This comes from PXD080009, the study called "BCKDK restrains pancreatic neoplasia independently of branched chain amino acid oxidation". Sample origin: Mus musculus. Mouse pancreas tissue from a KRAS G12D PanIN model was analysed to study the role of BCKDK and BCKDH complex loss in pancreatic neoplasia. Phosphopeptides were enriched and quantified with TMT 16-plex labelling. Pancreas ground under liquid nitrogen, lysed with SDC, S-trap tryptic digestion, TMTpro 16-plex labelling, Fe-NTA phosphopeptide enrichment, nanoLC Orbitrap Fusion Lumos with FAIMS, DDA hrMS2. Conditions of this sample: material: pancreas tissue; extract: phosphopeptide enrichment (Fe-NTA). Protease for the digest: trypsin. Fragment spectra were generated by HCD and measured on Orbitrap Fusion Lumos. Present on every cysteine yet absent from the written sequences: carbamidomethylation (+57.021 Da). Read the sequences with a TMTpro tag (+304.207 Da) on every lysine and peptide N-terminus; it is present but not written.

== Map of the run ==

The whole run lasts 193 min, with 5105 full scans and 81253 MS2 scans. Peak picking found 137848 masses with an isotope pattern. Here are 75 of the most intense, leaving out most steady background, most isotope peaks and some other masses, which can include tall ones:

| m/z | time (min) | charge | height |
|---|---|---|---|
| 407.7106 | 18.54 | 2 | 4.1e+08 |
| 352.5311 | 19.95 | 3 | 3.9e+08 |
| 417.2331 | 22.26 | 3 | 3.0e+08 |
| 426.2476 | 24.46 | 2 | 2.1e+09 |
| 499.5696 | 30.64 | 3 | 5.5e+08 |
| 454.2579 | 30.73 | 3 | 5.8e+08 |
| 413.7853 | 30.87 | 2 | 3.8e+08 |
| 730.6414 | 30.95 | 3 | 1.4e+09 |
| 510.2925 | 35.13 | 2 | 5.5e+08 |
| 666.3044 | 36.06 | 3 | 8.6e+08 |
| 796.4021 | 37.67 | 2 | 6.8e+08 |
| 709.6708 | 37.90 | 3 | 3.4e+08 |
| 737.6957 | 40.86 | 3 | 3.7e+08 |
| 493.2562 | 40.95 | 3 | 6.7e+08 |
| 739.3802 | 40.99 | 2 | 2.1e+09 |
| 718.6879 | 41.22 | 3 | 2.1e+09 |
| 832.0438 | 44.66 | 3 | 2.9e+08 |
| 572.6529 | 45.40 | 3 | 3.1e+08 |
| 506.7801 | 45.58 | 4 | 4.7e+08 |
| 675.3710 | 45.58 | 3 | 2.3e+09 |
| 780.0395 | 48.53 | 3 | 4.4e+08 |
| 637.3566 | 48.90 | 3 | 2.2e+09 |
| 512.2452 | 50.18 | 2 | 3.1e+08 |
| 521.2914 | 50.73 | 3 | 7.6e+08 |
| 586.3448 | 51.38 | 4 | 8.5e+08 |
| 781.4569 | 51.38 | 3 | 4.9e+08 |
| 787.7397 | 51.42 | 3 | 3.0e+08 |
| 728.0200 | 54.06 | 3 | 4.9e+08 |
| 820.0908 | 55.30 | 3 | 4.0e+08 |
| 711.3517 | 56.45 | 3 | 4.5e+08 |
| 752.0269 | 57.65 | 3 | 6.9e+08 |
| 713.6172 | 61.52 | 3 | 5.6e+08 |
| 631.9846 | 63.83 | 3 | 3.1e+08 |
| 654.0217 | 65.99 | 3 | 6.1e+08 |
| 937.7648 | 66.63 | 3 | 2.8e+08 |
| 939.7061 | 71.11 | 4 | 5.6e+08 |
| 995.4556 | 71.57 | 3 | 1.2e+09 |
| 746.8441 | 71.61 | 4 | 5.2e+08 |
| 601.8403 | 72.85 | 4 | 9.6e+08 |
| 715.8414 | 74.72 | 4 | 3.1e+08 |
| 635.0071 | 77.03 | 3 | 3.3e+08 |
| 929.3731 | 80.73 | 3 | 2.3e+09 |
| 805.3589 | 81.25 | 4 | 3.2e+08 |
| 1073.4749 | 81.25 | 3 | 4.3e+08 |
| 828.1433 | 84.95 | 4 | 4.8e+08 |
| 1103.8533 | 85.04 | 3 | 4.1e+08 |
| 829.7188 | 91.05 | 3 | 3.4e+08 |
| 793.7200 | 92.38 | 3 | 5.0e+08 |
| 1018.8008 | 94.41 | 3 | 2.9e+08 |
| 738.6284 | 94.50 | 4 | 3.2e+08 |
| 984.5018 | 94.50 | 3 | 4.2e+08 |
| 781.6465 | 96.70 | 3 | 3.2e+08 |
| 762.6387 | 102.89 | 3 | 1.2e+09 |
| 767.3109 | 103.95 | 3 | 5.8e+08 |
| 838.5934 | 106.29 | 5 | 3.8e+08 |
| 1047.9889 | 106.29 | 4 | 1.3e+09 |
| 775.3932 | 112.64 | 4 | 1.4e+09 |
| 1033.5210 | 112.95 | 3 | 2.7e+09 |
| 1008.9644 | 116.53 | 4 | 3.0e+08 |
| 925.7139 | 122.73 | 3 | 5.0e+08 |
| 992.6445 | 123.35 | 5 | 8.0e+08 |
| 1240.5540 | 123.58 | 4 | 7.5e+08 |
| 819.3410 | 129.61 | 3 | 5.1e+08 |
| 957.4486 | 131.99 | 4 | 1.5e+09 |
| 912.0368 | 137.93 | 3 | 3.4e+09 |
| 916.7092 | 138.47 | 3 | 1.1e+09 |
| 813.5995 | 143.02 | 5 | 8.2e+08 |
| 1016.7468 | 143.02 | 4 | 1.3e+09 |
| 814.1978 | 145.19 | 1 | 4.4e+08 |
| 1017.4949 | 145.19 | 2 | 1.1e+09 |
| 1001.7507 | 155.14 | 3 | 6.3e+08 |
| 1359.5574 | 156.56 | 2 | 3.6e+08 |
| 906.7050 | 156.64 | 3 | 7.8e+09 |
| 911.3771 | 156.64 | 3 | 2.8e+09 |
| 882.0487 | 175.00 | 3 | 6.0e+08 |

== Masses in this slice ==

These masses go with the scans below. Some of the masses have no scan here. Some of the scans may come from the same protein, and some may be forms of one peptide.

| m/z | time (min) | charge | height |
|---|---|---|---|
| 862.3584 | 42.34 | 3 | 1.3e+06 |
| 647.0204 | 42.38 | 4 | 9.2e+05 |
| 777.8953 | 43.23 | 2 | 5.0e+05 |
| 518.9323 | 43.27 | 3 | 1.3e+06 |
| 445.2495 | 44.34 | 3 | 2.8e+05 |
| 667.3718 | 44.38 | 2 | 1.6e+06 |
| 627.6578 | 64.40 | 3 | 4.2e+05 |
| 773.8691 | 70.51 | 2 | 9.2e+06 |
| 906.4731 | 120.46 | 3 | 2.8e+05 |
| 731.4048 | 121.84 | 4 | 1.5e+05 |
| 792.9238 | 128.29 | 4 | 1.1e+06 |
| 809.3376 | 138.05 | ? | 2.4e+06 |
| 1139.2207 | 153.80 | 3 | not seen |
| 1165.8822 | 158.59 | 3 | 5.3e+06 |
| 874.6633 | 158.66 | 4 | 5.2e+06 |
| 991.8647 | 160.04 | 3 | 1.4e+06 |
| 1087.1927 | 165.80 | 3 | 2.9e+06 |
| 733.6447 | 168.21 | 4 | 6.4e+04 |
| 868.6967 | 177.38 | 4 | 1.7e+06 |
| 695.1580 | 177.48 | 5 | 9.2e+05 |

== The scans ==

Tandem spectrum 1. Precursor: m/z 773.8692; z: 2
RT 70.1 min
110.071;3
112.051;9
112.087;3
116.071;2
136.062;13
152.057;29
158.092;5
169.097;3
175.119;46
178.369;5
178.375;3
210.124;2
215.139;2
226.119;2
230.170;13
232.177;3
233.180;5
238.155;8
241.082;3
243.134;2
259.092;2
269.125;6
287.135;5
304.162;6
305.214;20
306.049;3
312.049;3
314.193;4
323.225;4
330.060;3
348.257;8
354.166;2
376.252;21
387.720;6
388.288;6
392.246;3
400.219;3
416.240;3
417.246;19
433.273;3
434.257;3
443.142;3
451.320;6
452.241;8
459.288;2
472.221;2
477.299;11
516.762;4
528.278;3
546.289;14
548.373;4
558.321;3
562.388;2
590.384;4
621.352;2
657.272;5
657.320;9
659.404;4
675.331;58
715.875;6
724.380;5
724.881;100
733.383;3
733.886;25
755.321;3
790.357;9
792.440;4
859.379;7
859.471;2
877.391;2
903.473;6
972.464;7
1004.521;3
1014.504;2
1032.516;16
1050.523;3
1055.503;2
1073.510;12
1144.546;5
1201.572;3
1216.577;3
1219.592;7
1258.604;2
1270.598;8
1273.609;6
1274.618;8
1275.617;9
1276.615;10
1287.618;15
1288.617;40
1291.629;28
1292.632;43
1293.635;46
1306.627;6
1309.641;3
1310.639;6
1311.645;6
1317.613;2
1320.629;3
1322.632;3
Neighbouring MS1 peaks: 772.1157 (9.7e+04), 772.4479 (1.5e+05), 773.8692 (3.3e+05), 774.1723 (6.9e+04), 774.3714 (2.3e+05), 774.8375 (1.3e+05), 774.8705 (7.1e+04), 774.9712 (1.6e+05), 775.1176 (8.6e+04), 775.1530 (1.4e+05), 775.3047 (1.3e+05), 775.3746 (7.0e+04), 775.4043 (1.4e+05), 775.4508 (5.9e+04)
Interpretation: ATIS[Phospho]DEEIER
Estimated confidence: secure
Peak identities: 175.119 y1, 304.162 y2, 417.246 y3, 546.289 y4, 675.331 y5, 790.357 y6, 376.252 b1, 477.299 b2, 590.384 b3, 158.092 y1-NH3, 287.135 y2-NH3, 400.219 y3-NH3, 528.278 y4-H2O, 657.320 y5-H2O, 859.379 y7-H3PO4, 972.464 y8-H3PO4, 1073.510 y9-H3PO4, 459.288 b2-H2O, 659.404 b4-H3PO4, 903.473 b6-H3PO4, 1032.516 b7-H3PO4, 348.257 a1, 562.388 a3, 724.881 precursor-H3PO4++, 215.139 TI internal, 241.082 EE-H2O internal, 243.134 EI internal, 259.092 EE internal, 112.087 Imm-R-NH3, 305.214 tag ion

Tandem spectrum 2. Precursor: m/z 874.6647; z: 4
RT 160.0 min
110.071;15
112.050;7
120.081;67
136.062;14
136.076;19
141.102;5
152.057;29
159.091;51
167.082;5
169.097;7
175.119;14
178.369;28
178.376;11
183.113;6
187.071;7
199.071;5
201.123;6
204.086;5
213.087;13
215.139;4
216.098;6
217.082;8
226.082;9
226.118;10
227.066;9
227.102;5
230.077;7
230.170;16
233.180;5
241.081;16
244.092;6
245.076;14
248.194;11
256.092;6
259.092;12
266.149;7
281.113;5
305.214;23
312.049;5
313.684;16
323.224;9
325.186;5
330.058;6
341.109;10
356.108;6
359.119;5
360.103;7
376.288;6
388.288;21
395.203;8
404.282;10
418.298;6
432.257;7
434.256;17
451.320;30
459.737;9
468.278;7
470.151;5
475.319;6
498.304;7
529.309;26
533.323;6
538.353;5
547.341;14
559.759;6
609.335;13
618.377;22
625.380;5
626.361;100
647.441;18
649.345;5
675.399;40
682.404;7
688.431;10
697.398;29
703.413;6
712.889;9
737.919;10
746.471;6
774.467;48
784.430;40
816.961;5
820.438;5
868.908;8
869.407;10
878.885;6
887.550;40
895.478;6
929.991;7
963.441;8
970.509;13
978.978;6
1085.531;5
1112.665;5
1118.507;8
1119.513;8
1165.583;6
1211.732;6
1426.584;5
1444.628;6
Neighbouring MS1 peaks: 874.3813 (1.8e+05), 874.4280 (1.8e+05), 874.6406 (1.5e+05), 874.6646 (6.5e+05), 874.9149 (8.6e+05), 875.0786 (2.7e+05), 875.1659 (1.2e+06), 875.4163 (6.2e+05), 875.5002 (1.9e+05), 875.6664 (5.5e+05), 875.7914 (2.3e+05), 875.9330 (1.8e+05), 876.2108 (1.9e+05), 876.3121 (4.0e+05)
Interpretation: ELAGVLPQVHGS[Phospho]WES[Phospho]LNEDWSAPPASVR
Estimated confidence: secure
Peak identities: 175.119 y1, 432.257 y4, 529.309 y5, 626.361 y6, 313.684 y6++, 697.398 y7, 784.430 y8, 970.509 y9, 1085.531 y10, 434.256 b1, 547.341 b2, 618.377 b3, 675.399 b4, 774.467 b5, 887.550 b6, 1112.665 b8, 1211.732 b9, 703.413 b11++, 609.335 y6-NH3, 737.919 b12-H3PO4++, 895.478 b14-H3PO4++, 978.978 b15-H3PO4++, 746.471 a5, 141.102 AP-CO internal, 169.097 AP internal, 216.098 NE-CO internal, 217.082 ED-CO internal, 226.082 NE-H2O internal, 226.118 PQ internal, 227.066 ED-H2O internal, 244.092 NE internal, 245.076 ED internal, 266.149 APP internal, 325.186 PQV internal, 341.109 NED-H2O internal, 359.119 NED internal, 110.071 Imm-H, 159.091 Imm-W, 305.214 tag ion

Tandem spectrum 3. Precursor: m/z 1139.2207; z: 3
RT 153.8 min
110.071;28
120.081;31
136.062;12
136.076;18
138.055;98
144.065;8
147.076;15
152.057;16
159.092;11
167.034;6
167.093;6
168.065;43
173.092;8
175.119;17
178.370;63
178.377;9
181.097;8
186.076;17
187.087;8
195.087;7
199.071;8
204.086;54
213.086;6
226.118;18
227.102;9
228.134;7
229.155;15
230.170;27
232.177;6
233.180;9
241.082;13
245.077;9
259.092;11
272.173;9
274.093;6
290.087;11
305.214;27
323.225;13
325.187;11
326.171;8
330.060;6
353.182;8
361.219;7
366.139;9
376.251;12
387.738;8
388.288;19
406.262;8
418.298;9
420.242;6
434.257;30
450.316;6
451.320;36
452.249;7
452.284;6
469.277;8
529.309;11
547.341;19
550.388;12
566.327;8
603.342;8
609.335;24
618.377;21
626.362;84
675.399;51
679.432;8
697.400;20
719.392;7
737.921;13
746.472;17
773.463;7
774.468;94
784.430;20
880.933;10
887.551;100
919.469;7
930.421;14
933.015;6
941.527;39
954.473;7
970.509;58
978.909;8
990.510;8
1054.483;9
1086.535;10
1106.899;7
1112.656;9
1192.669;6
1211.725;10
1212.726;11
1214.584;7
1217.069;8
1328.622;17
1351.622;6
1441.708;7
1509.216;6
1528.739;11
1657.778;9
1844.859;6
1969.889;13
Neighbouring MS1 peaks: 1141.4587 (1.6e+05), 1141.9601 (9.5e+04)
Relative to scan 2, this peptide measures about 79.99 Da lighter. The peaks in common include scan 2's b8, b9, y1, y5, y6, y7, y8 and y9.
Interpretation: ELAGVLPQVHGS[Phospho]WESLNEDWSAPPASVR
Estimated confidence: secure
Peak identities: 175.119 y1, 361.219 y3, 529.309 y5, 626.362 y6, 697.400 y7, 784.430 y8, 970.509 y9, 1214.584 y11, 1328.622 y12, 1441.708 y13, 1528.739 y14, 1657.778 y15, 434.257 b1, 547.341 b2, 618.377 b3, 675.399 b4, 774.468 b5, 887.551 b6, 1112.656 b8, 1211.725 b9, 609.335 y6-NH3, 1969.889 y18-H3PO4, 737.921 b12-H3PO4++, 1351.622 b21-NH3++, 406.262 a1, 746.472 a5, 167.093 HG-CO internal, 195.087 HG internal, 226.118 PQ internal, 228.134 QV internal, 245.077 ED internal, 325.187 PQV internal, 353.182 SAPP internal, 452.249 PPASV internal, 110.071 Imm-H, 159.092 Imm-W, 305.214 tag ion, 1212.726 b9 M+1

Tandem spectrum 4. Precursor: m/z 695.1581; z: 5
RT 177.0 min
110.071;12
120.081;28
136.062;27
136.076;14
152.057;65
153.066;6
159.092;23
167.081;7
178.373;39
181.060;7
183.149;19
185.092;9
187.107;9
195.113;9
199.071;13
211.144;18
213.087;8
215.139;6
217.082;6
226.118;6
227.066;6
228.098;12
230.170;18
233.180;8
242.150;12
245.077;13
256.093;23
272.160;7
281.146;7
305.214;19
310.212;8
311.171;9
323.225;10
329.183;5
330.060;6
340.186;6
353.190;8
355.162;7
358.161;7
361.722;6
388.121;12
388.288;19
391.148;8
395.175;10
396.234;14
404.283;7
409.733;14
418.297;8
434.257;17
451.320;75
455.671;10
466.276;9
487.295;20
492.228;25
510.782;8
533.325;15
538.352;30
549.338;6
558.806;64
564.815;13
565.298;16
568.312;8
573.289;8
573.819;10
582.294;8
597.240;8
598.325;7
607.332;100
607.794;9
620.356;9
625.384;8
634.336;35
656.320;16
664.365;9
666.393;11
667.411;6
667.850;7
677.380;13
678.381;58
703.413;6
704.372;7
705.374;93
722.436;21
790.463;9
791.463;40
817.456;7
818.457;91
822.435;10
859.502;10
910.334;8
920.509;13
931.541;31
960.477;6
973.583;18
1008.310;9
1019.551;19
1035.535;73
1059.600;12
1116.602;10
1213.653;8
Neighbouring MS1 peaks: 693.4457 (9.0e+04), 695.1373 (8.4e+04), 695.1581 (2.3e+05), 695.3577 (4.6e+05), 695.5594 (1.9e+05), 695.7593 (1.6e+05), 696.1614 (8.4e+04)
Interpretation: EAEALLQSMGLTTDSPIVPPPMS[Phospho]PSSK
Estimated confidence: secure
Peak identities: 451.320 y1, 538.352 y2, 625.384 y3, 722.436 y4, 361.722 y4++, 607.794 y8++, 656.320 y9++, 434.257 b1, 634.336 b3, 705.374 b4, 818.457 b5, 931.541 b6, 1059.600 b7, 791.463 y5-H3PO4, 396.234 y5-H3PO4++, 1019.551 y7-H3PO4, 1116.602 y8-H3PO4, 558.806 y8-H3PO4++, 1213.653 y9-H3PO4, 607.332 y9-H3PO4++, 677.380 a4, 790.463 a5, 272.160 GLT internal, 310.212 PIV internal, 311.171 LQS-H2O internal, 329.183 LQS internal, 305.214 tag ion

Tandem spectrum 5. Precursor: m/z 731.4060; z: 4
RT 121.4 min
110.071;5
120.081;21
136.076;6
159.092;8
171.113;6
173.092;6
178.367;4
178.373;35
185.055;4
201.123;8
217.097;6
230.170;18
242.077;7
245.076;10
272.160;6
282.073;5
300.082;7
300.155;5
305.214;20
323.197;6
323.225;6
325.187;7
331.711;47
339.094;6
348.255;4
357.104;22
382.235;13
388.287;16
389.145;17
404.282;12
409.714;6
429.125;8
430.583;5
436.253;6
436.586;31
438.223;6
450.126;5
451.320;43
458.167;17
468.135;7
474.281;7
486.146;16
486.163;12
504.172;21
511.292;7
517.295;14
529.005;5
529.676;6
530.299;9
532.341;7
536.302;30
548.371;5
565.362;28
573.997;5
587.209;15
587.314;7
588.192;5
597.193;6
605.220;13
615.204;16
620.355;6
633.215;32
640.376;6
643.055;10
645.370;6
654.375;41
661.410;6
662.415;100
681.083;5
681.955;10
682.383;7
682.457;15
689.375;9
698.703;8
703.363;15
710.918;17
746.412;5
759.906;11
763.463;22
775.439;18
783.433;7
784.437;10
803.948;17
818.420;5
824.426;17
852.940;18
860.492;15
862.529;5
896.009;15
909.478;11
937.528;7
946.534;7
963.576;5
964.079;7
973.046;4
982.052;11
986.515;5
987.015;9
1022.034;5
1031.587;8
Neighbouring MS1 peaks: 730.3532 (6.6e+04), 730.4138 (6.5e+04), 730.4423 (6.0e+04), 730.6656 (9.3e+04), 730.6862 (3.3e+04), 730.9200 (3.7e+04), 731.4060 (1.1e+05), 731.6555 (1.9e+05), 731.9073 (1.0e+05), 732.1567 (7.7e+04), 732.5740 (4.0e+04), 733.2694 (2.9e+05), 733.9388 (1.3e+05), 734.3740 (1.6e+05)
Interpretation: VSES[Phospho]EGKLEGLATAVTPNK
Estimated confidence: probable
Not ruled out: VS[Phospho]ESEGKLEGLATAVTPNK (outside chance)
The site of the modification is ambiguous.
Peak identities for the leading candidate: 451.320 y1, 565.362 y2, 662.415 y3, 331.711 y3++, 763.463 y4, 382.235 y4++, 862.529 y5, 404.282 b1, 620.355 b3, 703.363 b7++, 759.906 b8++, 824.426 b9++, 852.940 b10++, 909.478 b11++, 323.197 y3-NH3++, 689.375 b4-H3PO4, 818.420 b5-H3PO4, 654.375 b7-H3PO4++, 710.918 b8-H3PO4++, 775.439 b9-H3PO4++, 803.948 b10-H3PO4++, 860.492 b11-H3PO4++, 896.009 b12-H3PO4++, 946.534 b13-H3PO4++, 986.515 b13-H2O++, 987.015 b13-NH3++, 982.052 b14-H3PO4++, 1022.034 b14-H2O++, 1031.587 b15-H3PO4++, 171.113 GL internal, 173.092 AT internal, 201.123 VT internal, 272.160 TAV internal, 300.155 LEG internal, 305.214 tag ion

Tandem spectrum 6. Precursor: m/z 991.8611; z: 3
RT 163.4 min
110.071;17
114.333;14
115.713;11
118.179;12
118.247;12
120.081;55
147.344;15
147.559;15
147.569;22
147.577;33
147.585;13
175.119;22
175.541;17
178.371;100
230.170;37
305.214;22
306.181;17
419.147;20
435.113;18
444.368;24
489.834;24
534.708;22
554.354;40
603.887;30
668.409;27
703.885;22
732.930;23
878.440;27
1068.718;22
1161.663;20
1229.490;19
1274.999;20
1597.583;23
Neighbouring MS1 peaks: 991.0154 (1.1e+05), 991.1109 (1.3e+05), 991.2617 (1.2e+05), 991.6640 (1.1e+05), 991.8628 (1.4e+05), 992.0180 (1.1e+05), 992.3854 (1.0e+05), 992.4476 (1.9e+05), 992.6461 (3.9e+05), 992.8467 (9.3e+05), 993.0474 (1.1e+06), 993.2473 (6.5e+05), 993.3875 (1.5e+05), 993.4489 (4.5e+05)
Interpretation: KAVAEVEEMCNILSMEGVTVR
Estimated confidence: probable
Peak identities: 175.119 y1, 878.440 y8, 489.834 b4++, 554.354 b5++, 603.887 b6++, 668.409 b7++, 732.930 b8++, 305.214 tag ion

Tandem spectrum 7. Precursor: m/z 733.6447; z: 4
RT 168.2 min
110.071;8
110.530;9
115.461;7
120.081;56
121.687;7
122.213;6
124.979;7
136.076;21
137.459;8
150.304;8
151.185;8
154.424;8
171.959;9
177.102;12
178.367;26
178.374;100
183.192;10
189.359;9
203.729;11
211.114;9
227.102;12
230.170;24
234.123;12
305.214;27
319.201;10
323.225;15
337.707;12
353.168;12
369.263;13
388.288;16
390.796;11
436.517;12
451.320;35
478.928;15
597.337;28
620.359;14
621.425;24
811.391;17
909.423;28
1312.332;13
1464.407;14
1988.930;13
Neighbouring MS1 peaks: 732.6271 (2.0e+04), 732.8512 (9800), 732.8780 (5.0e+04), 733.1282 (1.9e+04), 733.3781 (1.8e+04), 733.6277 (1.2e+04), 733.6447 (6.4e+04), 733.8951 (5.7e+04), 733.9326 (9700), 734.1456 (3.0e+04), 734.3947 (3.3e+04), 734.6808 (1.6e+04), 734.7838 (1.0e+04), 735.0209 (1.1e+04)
Interpretation: unassigned

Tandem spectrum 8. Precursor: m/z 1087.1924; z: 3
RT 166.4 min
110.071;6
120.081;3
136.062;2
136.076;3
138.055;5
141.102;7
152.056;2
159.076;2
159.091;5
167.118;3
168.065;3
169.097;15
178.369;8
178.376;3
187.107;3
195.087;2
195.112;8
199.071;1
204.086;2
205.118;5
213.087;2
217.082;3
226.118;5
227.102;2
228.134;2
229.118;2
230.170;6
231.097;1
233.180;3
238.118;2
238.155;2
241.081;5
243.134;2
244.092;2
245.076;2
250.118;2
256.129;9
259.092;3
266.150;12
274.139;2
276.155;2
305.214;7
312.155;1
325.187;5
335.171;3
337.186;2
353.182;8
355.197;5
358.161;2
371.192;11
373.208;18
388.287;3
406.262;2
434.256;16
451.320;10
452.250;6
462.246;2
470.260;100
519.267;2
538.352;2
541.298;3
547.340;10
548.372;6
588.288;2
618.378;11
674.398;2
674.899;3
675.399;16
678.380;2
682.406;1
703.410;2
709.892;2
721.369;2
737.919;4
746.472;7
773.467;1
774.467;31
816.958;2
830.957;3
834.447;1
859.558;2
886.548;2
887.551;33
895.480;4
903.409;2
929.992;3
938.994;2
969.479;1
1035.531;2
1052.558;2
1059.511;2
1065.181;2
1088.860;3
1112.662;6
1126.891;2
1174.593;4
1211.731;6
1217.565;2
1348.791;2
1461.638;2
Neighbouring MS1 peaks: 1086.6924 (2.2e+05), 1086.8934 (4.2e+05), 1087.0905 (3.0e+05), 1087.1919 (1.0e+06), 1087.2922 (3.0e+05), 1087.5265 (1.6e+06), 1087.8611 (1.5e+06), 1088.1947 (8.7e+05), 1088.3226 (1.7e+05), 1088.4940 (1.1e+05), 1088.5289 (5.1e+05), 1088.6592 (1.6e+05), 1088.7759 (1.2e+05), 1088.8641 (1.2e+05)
Relative to scan 3, this peptide measures about 156.08 Da lighter. Shared peaks include scan 3's b1, b2, b3, b4, b5, b6, b8 and b9.
Interpretation: ELAGVLPQVHGS[Phospho]WESLNEDWSAPPASV
Estimated confidence: secure
Peak identities: 205.118 y2, 276.155 y3, 373.208 y4, 470.260 y5, 541.298 y6, 434.256 b1, 547.340 b2, 618.378 b3, 675.399 b4, 774.467 b5, 887.551 b6, 1112.662 b8, 1211.731 b9, 1348.791 b10, 674.899 b10++, 703.410 b11++, 187.107 y2-H2O, 355.197 y4-H2O, 452.250 y5-H2O, 737.919 b12-H3PO4++, 830.957 b13-H3PO4++, 895.480 b14-H3PO4++, 938.994 b15-H3PO4++, 1035.531 b16-H2O++, 1052.558 b17-H3PO4++, 1174.593 b19-H3PO4++, 406.262 a1, 746.472 a5, 859.558 a6, 141.102 AP-CO internal, 159.076 SA internal, 167.118 PP-CO internal, 169.097 AP internal, 195.087 HG internal, 195.112 PP internal, 199.071 ES-H2O internal, 217.082 ES internal, 226.118 PQ internal, 228.134 QV internal, 238.118 SAP-H2O internal, 244.092 NE internal, 245.076 ED internal, 256.129 SAP internal, 266.150 APP internal, 325.187 PQV internal, 337.186 APPA internal, 353.182 SAPP internal, 462.246 PQVH internal, 519.267 PQVHG internal, 110.071 Imm-H, 159.091 Imm-W, 305.214 tag ion

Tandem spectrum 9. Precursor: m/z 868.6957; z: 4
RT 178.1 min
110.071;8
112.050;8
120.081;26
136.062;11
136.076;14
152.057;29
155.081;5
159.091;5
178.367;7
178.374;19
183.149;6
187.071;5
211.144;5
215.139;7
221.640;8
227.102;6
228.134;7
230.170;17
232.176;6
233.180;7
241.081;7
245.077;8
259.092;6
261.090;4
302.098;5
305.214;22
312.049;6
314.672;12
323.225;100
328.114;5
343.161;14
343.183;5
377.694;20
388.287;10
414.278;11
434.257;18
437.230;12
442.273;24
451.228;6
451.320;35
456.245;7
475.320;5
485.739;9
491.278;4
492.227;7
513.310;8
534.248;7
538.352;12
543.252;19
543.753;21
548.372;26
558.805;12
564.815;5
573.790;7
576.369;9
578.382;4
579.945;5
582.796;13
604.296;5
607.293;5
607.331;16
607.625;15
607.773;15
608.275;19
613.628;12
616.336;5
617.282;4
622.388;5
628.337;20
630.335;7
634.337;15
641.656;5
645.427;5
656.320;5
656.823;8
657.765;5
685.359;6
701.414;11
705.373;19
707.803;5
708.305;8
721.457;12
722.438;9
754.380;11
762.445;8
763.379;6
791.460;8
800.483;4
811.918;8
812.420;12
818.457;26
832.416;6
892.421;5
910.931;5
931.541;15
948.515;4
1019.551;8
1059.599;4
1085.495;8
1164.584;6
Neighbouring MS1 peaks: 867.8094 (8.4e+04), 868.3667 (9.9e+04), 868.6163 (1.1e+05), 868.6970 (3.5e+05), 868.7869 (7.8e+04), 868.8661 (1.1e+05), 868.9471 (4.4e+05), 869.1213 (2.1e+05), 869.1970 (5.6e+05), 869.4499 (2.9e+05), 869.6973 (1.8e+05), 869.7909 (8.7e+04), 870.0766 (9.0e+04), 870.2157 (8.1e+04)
Same neutral mass as scan 4, in a different charge state. Shared peaks include that scan's b4, b5, b6, b7, y1, y2, y4 and y9++.
Interpretation: EAEALLQSMGLTTDSPIVPPPMS[Phospho]PSSK
Estimated confidence: secure
Peak identities: 451.320 y1, 538.352 y2, 722.438 y4, 656.320 y9++, 434.257 b1, 634.337 b3, 705.373 b4, 818.457 b5, 931.541 b6, 1059.599 b7, 791.460 y5-H3PO4, 1019.551 y7-H3PO4, 558.805 y8-H3PO4++, 607.331 y9-H3PO4++, 305.214 tag ion

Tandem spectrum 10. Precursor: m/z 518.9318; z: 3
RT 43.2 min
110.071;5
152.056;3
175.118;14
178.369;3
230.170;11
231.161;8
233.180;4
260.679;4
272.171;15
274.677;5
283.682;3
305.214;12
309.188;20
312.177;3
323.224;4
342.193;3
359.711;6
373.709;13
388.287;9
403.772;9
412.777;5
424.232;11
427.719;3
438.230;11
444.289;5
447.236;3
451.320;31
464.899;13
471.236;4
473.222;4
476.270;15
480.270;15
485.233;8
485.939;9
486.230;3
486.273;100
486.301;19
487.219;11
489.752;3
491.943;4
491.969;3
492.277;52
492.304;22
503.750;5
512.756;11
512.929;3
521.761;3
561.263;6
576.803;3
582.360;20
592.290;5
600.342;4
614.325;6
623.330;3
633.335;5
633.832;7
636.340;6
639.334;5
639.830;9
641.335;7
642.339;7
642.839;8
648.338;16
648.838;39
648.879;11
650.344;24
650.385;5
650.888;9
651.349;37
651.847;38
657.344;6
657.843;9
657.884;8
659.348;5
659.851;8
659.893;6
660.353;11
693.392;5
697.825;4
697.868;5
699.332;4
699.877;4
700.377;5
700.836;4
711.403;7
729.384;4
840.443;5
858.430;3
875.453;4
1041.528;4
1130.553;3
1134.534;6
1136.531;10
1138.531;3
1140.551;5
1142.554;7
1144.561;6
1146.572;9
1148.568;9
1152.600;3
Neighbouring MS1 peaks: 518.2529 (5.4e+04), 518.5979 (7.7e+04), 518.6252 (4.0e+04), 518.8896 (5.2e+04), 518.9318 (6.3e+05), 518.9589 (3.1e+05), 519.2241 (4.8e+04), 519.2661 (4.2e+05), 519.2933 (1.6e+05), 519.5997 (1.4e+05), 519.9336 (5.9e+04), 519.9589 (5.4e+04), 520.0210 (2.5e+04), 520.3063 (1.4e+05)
Interpretation: RSS[Phospho]EEMK
Estimated confidence: probable
Not ruled out: RS[Phospho]SEEMK (outside chance)
The site of the modification is ambiguous.
Peak identities for the leading candidate: 451.320 y1, 582.360 y2, 711.403 y3, 840.443 y4, 231.161 b1++, 274.677 b2++, 487.219 b5++, 693.392 y3-H2O, 309.188 b3-H3PO4++, 373.709 b4-H3PO4++, 875.453 b5-H3PO4, 438.230 b5-H3PO4++, 503.750 b6-H3PO4++, 486.273 precursor-H3PO4+++, 512.929 precursor-H2O+++, 305.214 tag ion

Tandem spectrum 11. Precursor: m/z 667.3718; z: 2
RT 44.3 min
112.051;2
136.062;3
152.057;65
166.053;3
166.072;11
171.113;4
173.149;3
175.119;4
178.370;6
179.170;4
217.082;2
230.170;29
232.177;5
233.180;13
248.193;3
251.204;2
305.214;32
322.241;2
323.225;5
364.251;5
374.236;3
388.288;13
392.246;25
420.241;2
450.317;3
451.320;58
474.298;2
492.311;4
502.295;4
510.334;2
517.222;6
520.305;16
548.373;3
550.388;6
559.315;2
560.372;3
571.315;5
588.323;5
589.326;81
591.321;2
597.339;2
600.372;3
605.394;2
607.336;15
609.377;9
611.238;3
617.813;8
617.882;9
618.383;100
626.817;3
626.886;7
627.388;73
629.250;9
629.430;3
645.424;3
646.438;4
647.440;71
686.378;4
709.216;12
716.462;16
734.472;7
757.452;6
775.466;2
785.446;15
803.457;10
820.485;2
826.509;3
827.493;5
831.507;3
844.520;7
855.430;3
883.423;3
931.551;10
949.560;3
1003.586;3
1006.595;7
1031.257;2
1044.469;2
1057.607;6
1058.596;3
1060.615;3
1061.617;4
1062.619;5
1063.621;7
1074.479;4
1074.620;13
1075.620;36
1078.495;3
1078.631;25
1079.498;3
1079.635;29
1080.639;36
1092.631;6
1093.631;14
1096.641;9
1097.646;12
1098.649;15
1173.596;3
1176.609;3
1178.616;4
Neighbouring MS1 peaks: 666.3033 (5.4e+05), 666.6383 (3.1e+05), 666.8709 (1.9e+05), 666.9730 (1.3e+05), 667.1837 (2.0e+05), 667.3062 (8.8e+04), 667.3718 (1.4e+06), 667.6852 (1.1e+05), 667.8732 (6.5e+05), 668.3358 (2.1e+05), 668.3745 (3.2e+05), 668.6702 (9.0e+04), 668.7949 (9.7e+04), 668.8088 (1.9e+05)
Interpretation: SAGS[Phospho]VPK
Estimated confidence: secure
Peak identities: 451.320 y1, 548.373 y2, 647.440 y3, 392.246 b1, 520.305 b3, 883.423 b6, 629.430 y3-H2O, 716.462 y4-H3PO4, 844.520 y6-H3PO4, 502.295 b3-H2O, 589.326 b4-H3PO4, 785.446 b6-H3PO4, 364.251 a1, 492.311 a3, 855.430 a6, 618.383 precursor-H3PO4++, 305.214 tag ion

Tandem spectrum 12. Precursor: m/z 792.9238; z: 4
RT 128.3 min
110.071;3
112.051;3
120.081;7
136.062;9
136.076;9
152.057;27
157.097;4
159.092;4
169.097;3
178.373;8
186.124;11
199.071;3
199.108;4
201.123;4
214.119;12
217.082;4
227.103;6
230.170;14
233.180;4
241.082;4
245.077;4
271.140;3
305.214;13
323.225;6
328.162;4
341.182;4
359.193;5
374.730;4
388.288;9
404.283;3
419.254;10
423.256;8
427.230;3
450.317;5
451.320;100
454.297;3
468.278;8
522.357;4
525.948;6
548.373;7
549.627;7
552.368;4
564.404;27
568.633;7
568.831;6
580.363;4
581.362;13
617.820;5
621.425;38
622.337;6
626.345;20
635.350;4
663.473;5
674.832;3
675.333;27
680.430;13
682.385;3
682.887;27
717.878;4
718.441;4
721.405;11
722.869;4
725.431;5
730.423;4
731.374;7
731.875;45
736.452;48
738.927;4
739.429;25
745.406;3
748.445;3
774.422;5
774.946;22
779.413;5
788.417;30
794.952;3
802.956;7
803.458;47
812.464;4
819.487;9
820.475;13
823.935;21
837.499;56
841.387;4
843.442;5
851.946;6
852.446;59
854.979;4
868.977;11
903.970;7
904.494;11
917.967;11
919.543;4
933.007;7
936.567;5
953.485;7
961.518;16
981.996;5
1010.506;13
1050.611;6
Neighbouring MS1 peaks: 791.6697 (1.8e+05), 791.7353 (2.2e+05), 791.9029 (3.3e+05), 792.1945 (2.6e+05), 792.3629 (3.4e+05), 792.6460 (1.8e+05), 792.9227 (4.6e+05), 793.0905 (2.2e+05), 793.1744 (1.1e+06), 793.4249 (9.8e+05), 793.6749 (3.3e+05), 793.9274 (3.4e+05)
Interpretation: TKS[Phospho]NDDLLAGMAGGVNVTN[Deamidated]GIK
Estimated confidence: probable
Peak identities: 451.320 y1, 564.404 y2, 621.425 y3, 736.452 y4, 837.499 y5, 419.254 y5++, 936.567 y6, 1050.611 y7, 617.820 b5++, 675.333 b6++, 731.875 b7++, 788.417 b8++, 823.935 b9++, 852.446 b10++, 917.967 b11++, 953.485 b12++, 981.996 b13++, 1010.506 b14++, 718.441 y4-H2O, 819.487 y5-H2O, 820.475 y5-NH3, 919.543 y6-NH3, 454.297 b3-H3PO4++, 568.831 b5-H3PO4++, 626.345 b6-H3PO4++, 682.887 b7-H3PO4++, 722.869 b7-H2O++, 739.429 b8-H3PO4++, 779.413 b8-H2O++, 774.946 b9-H3PO4++, 803.458 b10-H3PO4++, 843.442 b10-H2O++, 868.977 b11-H3PO4++, 904.494 b12-H3PO4++, 933.007 b13-H3PO4++, 961.518 b14-H3PO4++, 157.097 GV internal, 186.124 VN-CO internal, 199.071 TN[Deamidated]-H2O internal, 201.123 VT internal, 214.119 VN internal, 217.082 TN[Deamidated] internal, 271.140 GVN internal, 328.162 GGVN internal, 305.214 tag ion

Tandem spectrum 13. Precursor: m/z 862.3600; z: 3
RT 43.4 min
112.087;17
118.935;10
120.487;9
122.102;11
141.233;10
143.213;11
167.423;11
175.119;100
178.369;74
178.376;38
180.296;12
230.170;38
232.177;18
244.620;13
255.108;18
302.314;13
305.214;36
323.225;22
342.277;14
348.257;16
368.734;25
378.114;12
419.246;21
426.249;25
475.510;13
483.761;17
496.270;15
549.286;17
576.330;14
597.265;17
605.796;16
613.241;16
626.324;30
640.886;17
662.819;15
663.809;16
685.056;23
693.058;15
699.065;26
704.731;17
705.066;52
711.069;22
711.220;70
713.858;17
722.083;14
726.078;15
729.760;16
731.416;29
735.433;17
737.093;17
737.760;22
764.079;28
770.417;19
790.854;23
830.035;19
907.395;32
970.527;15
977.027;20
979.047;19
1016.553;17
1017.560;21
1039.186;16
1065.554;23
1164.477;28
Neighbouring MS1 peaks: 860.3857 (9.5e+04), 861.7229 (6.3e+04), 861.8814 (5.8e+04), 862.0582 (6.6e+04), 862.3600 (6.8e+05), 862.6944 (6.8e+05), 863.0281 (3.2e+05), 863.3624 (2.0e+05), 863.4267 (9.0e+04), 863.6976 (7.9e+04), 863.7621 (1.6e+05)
Interpretation: EDENDAS[Phospho]DDEDDDEKR
Estimated confidence: probable
Peak identities: 175.119 y1, 368.734 y3++, 426.249 y4++, 483.761 y5++, 605.796 y7++, 549.286 b2, 907.395 b5, 790.854 y11-H3PO4++, 112.087 Imm-R-NH3, 305.214 tag ion

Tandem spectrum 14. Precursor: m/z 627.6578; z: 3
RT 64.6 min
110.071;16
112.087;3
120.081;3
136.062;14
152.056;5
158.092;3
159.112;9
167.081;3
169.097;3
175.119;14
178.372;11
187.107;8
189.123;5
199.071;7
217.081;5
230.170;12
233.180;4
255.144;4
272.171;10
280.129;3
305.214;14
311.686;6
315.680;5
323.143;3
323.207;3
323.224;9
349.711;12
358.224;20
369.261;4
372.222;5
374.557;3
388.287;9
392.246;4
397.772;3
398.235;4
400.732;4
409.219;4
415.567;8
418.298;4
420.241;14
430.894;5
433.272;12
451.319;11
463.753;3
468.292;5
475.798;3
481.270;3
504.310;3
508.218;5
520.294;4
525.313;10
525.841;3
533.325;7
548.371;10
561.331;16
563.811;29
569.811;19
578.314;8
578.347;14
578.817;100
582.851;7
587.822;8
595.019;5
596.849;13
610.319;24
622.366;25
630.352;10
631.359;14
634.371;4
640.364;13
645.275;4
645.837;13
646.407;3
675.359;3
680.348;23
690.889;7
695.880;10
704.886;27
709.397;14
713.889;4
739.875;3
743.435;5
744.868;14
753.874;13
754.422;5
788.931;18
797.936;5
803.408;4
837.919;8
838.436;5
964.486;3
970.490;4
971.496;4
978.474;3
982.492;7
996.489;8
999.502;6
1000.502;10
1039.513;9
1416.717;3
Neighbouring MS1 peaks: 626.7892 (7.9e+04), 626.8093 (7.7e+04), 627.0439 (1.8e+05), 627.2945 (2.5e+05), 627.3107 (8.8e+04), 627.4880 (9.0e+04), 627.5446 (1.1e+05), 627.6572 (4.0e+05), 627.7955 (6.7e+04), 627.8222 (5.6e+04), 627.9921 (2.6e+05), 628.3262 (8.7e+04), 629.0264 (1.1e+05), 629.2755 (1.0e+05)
Interpretation: KGS[Phospho]SGNASEVSVA
Estimated confidence: favoured
Not ruled out: KGSS[Phospho]GNASEVSVA (outside chance)
The site of the modification is ambiguous.
Peak identities for the leading candidate: 189.123 y2, 369.261 b1++, 397.772 b2++, 481.270 b3++, 610.319 b6++, 645.837 b7++, 753.874 b9++, 803.408 b10++, 475.798 b4-H3PO4++, 504.310 b5-H3PO4++, 561.331 b6-H3PO4++, 596.849 b7-H3PO4++, 640.364 b8-H3PO4++, 680.348 b8-H2O++, 704.886 b9-H3PO4++, 744.868 b9-H2O++, 754.422 b10-H3PO4++, 797.936 b11-H3PO4++, 837.919 b11-H2O++, 305.214 tag ion

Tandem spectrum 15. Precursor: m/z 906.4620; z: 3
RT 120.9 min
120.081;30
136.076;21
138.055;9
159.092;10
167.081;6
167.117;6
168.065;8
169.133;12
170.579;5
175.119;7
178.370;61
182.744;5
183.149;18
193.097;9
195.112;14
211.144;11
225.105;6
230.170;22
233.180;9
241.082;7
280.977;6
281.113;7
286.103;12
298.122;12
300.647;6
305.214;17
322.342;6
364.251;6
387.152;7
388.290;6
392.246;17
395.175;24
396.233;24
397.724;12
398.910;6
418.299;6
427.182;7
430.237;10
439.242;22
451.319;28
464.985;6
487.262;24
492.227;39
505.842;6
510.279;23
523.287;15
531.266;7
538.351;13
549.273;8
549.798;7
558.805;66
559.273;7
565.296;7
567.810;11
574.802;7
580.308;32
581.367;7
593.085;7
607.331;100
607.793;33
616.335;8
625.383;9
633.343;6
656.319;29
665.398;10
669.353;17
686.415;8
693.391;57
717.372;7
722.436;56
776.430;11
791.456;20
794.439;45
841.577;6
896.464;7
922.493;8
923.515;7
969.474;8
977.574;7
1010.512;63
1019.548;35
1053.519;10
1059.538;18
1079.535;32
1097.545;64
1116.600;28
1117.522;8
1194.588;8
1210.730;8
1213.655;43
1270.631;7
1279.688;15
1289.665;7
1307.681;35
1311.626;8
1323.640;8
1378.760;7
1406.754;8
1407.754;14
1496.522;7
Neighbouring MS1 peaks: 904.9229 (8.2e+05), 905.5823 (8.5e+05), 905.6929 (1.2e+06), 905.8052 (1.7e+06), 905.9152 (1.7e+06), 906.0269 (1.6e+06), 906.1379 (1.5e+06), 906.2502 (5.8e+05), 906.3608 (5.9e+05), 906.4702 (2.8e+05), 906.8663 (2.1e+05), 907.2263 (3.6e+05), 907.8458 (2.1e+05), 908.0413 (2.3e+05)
Relative to scan 9, this peptide measures about 754.39 Da lighter. Recurring here: scan 9's y1, y2, y4 and y9++.
Interpretation: SMGLTTDSPIVPPPMS[Phospho]PSSK
Estimated confidence: secure
Peak identities: 451.319 y1, 538.351 y2, 625.383 y3, 722.436 y4, 1117.522 y7, 607.793 y8++, 1311.626 y9, 656.319 y9++, 392.246 b1, 523.287 b2, 580.308 b3, 693.391 b4, 794.439 b5, 1010.512 b7, 1097.545 b8, 1194.588 b9, 1307.681 b10, 1406.754 b11, 791.456 y5-H3PO4, 396.233 y5-H3PO4++, 922.493 y6-H3PO4, 1019.548 y7-H3PO4, 510.279 y7-H3PO4++, 1116.600 y8-H3PO4, 558.805 y8-H3PO4++, 1213.655 y9-H3PO4, 607.331 y9-H3PO4++, 776.430 b5-H2O, 1079.535 b8-H2O, 1289.665 b10-H2O, 364.251 a1, 665.398 a4, 1279.688 a10, 1378.760 a11, 167.117 PP-CO internal, 183.149 PI-CO internal, 195.112 PP internal, 211.144 PI internal, 305.214 tag ion, 1407.754 b11 M+1

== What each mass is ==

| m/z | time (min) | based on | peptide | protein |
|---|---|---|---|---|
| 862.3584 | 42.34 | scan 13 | EDENDAS[Phospho]DDEDDDEKR | Paxbp1 |
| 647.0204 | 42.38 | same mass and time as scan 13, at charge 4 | EDENDAS[Phospho]DDEDDDEKR | Paxbp1 |
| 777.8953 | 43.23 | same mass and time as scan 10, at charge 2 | RSS[Phospho]EEMK (site uncertain) | Specc1l |
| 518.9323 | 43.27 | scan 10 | RSS[Phospho]EEMK (site uncertain) | Specc1l |
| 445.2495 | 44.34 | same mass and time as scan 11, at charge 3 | SAGS[Phospho]VPK | Specc1l |
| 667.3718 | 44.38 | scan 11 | SAGS[Phospho]VPK | Specc1l |
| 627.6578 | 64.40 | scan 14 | KGS[Phospho]SGNASEVSVA (site uncertain) | Specc1l |
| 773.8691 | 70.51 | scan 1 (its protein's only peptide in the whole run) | ATIS[Phospho]DEEIER | Chmp2b (rests on one peptide) |
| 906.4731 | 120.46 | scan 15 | SMGLTTDSPIVPPPMS[Phospho]PSSK | Dync1i2 |
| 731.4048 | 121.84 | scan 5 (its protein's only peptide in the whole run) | VSES[Phospho]EGKLEGLATAVTPNK (site uncertain) | Osbpl11 (rests on one peptide) |
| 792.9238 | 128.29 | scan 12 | TKS[Phospho]NDDLLAGMAGGVNVTN[Deamidated]GIK | Specc1l |
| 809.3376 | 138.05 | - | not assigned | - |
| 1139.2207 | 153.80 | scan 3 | ELAGVLPQVHGS[Phospho]WESLNEDWSAPPASVR | Cdc42ep1 |
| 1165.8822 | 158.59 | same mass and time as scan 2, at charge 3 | ELAGVLPQVHGS[Phospho]WES[Phospho]LNEDWSAPPASVR | Cdc42ep1 |
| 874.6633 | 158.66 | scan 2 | ELAGVLPQVHGS[Phospho]WES[Phospho]LNEDWSAPPASVR | Cdc42ep1 |
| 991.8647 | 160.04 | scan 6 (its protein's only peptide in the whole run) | KAVAEVEEMCNILSMEGVTVR | Gatm (rests on one peptide) |
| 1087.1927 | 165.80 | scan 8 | ELAGVLPQVHGS[Phospho]WESLNEDWSAPPASV | Cdc42ep1 |
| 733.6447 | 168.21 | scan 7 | not assigned | - |
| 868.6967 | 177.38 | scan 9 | EAEALLQSMGLTTDSPIVPPPMS[Phospho]PSSK | Dync1i2 |
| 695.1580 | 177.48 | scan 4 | EAEALLQSMGLTTDSPIVPPPMS[Phospho]PSSK | Dync1i2 |

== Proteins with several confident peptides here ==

- Scans 2, 3 and 8: 2 peptides of CDC42 effector protein 1 (Cdc42ep1, A0A0R4J0S1). These scans cover residues 357-384 of its 409 residues.
- Scans 4, 9 and 15: 2 peptides of Cytoplasmic dynein 1 intermediate chain 2 (Dync1i2, O88487). These scans cover residues 59-85 of its 612 residues.
- Scans 10, 11, 12 and 14: 4 peptides of Cytospin-A (Specc1l, Q2KN98). These scans cover residues 7-13, 52-73, 383-395 and 947-953 of its 1118 residues.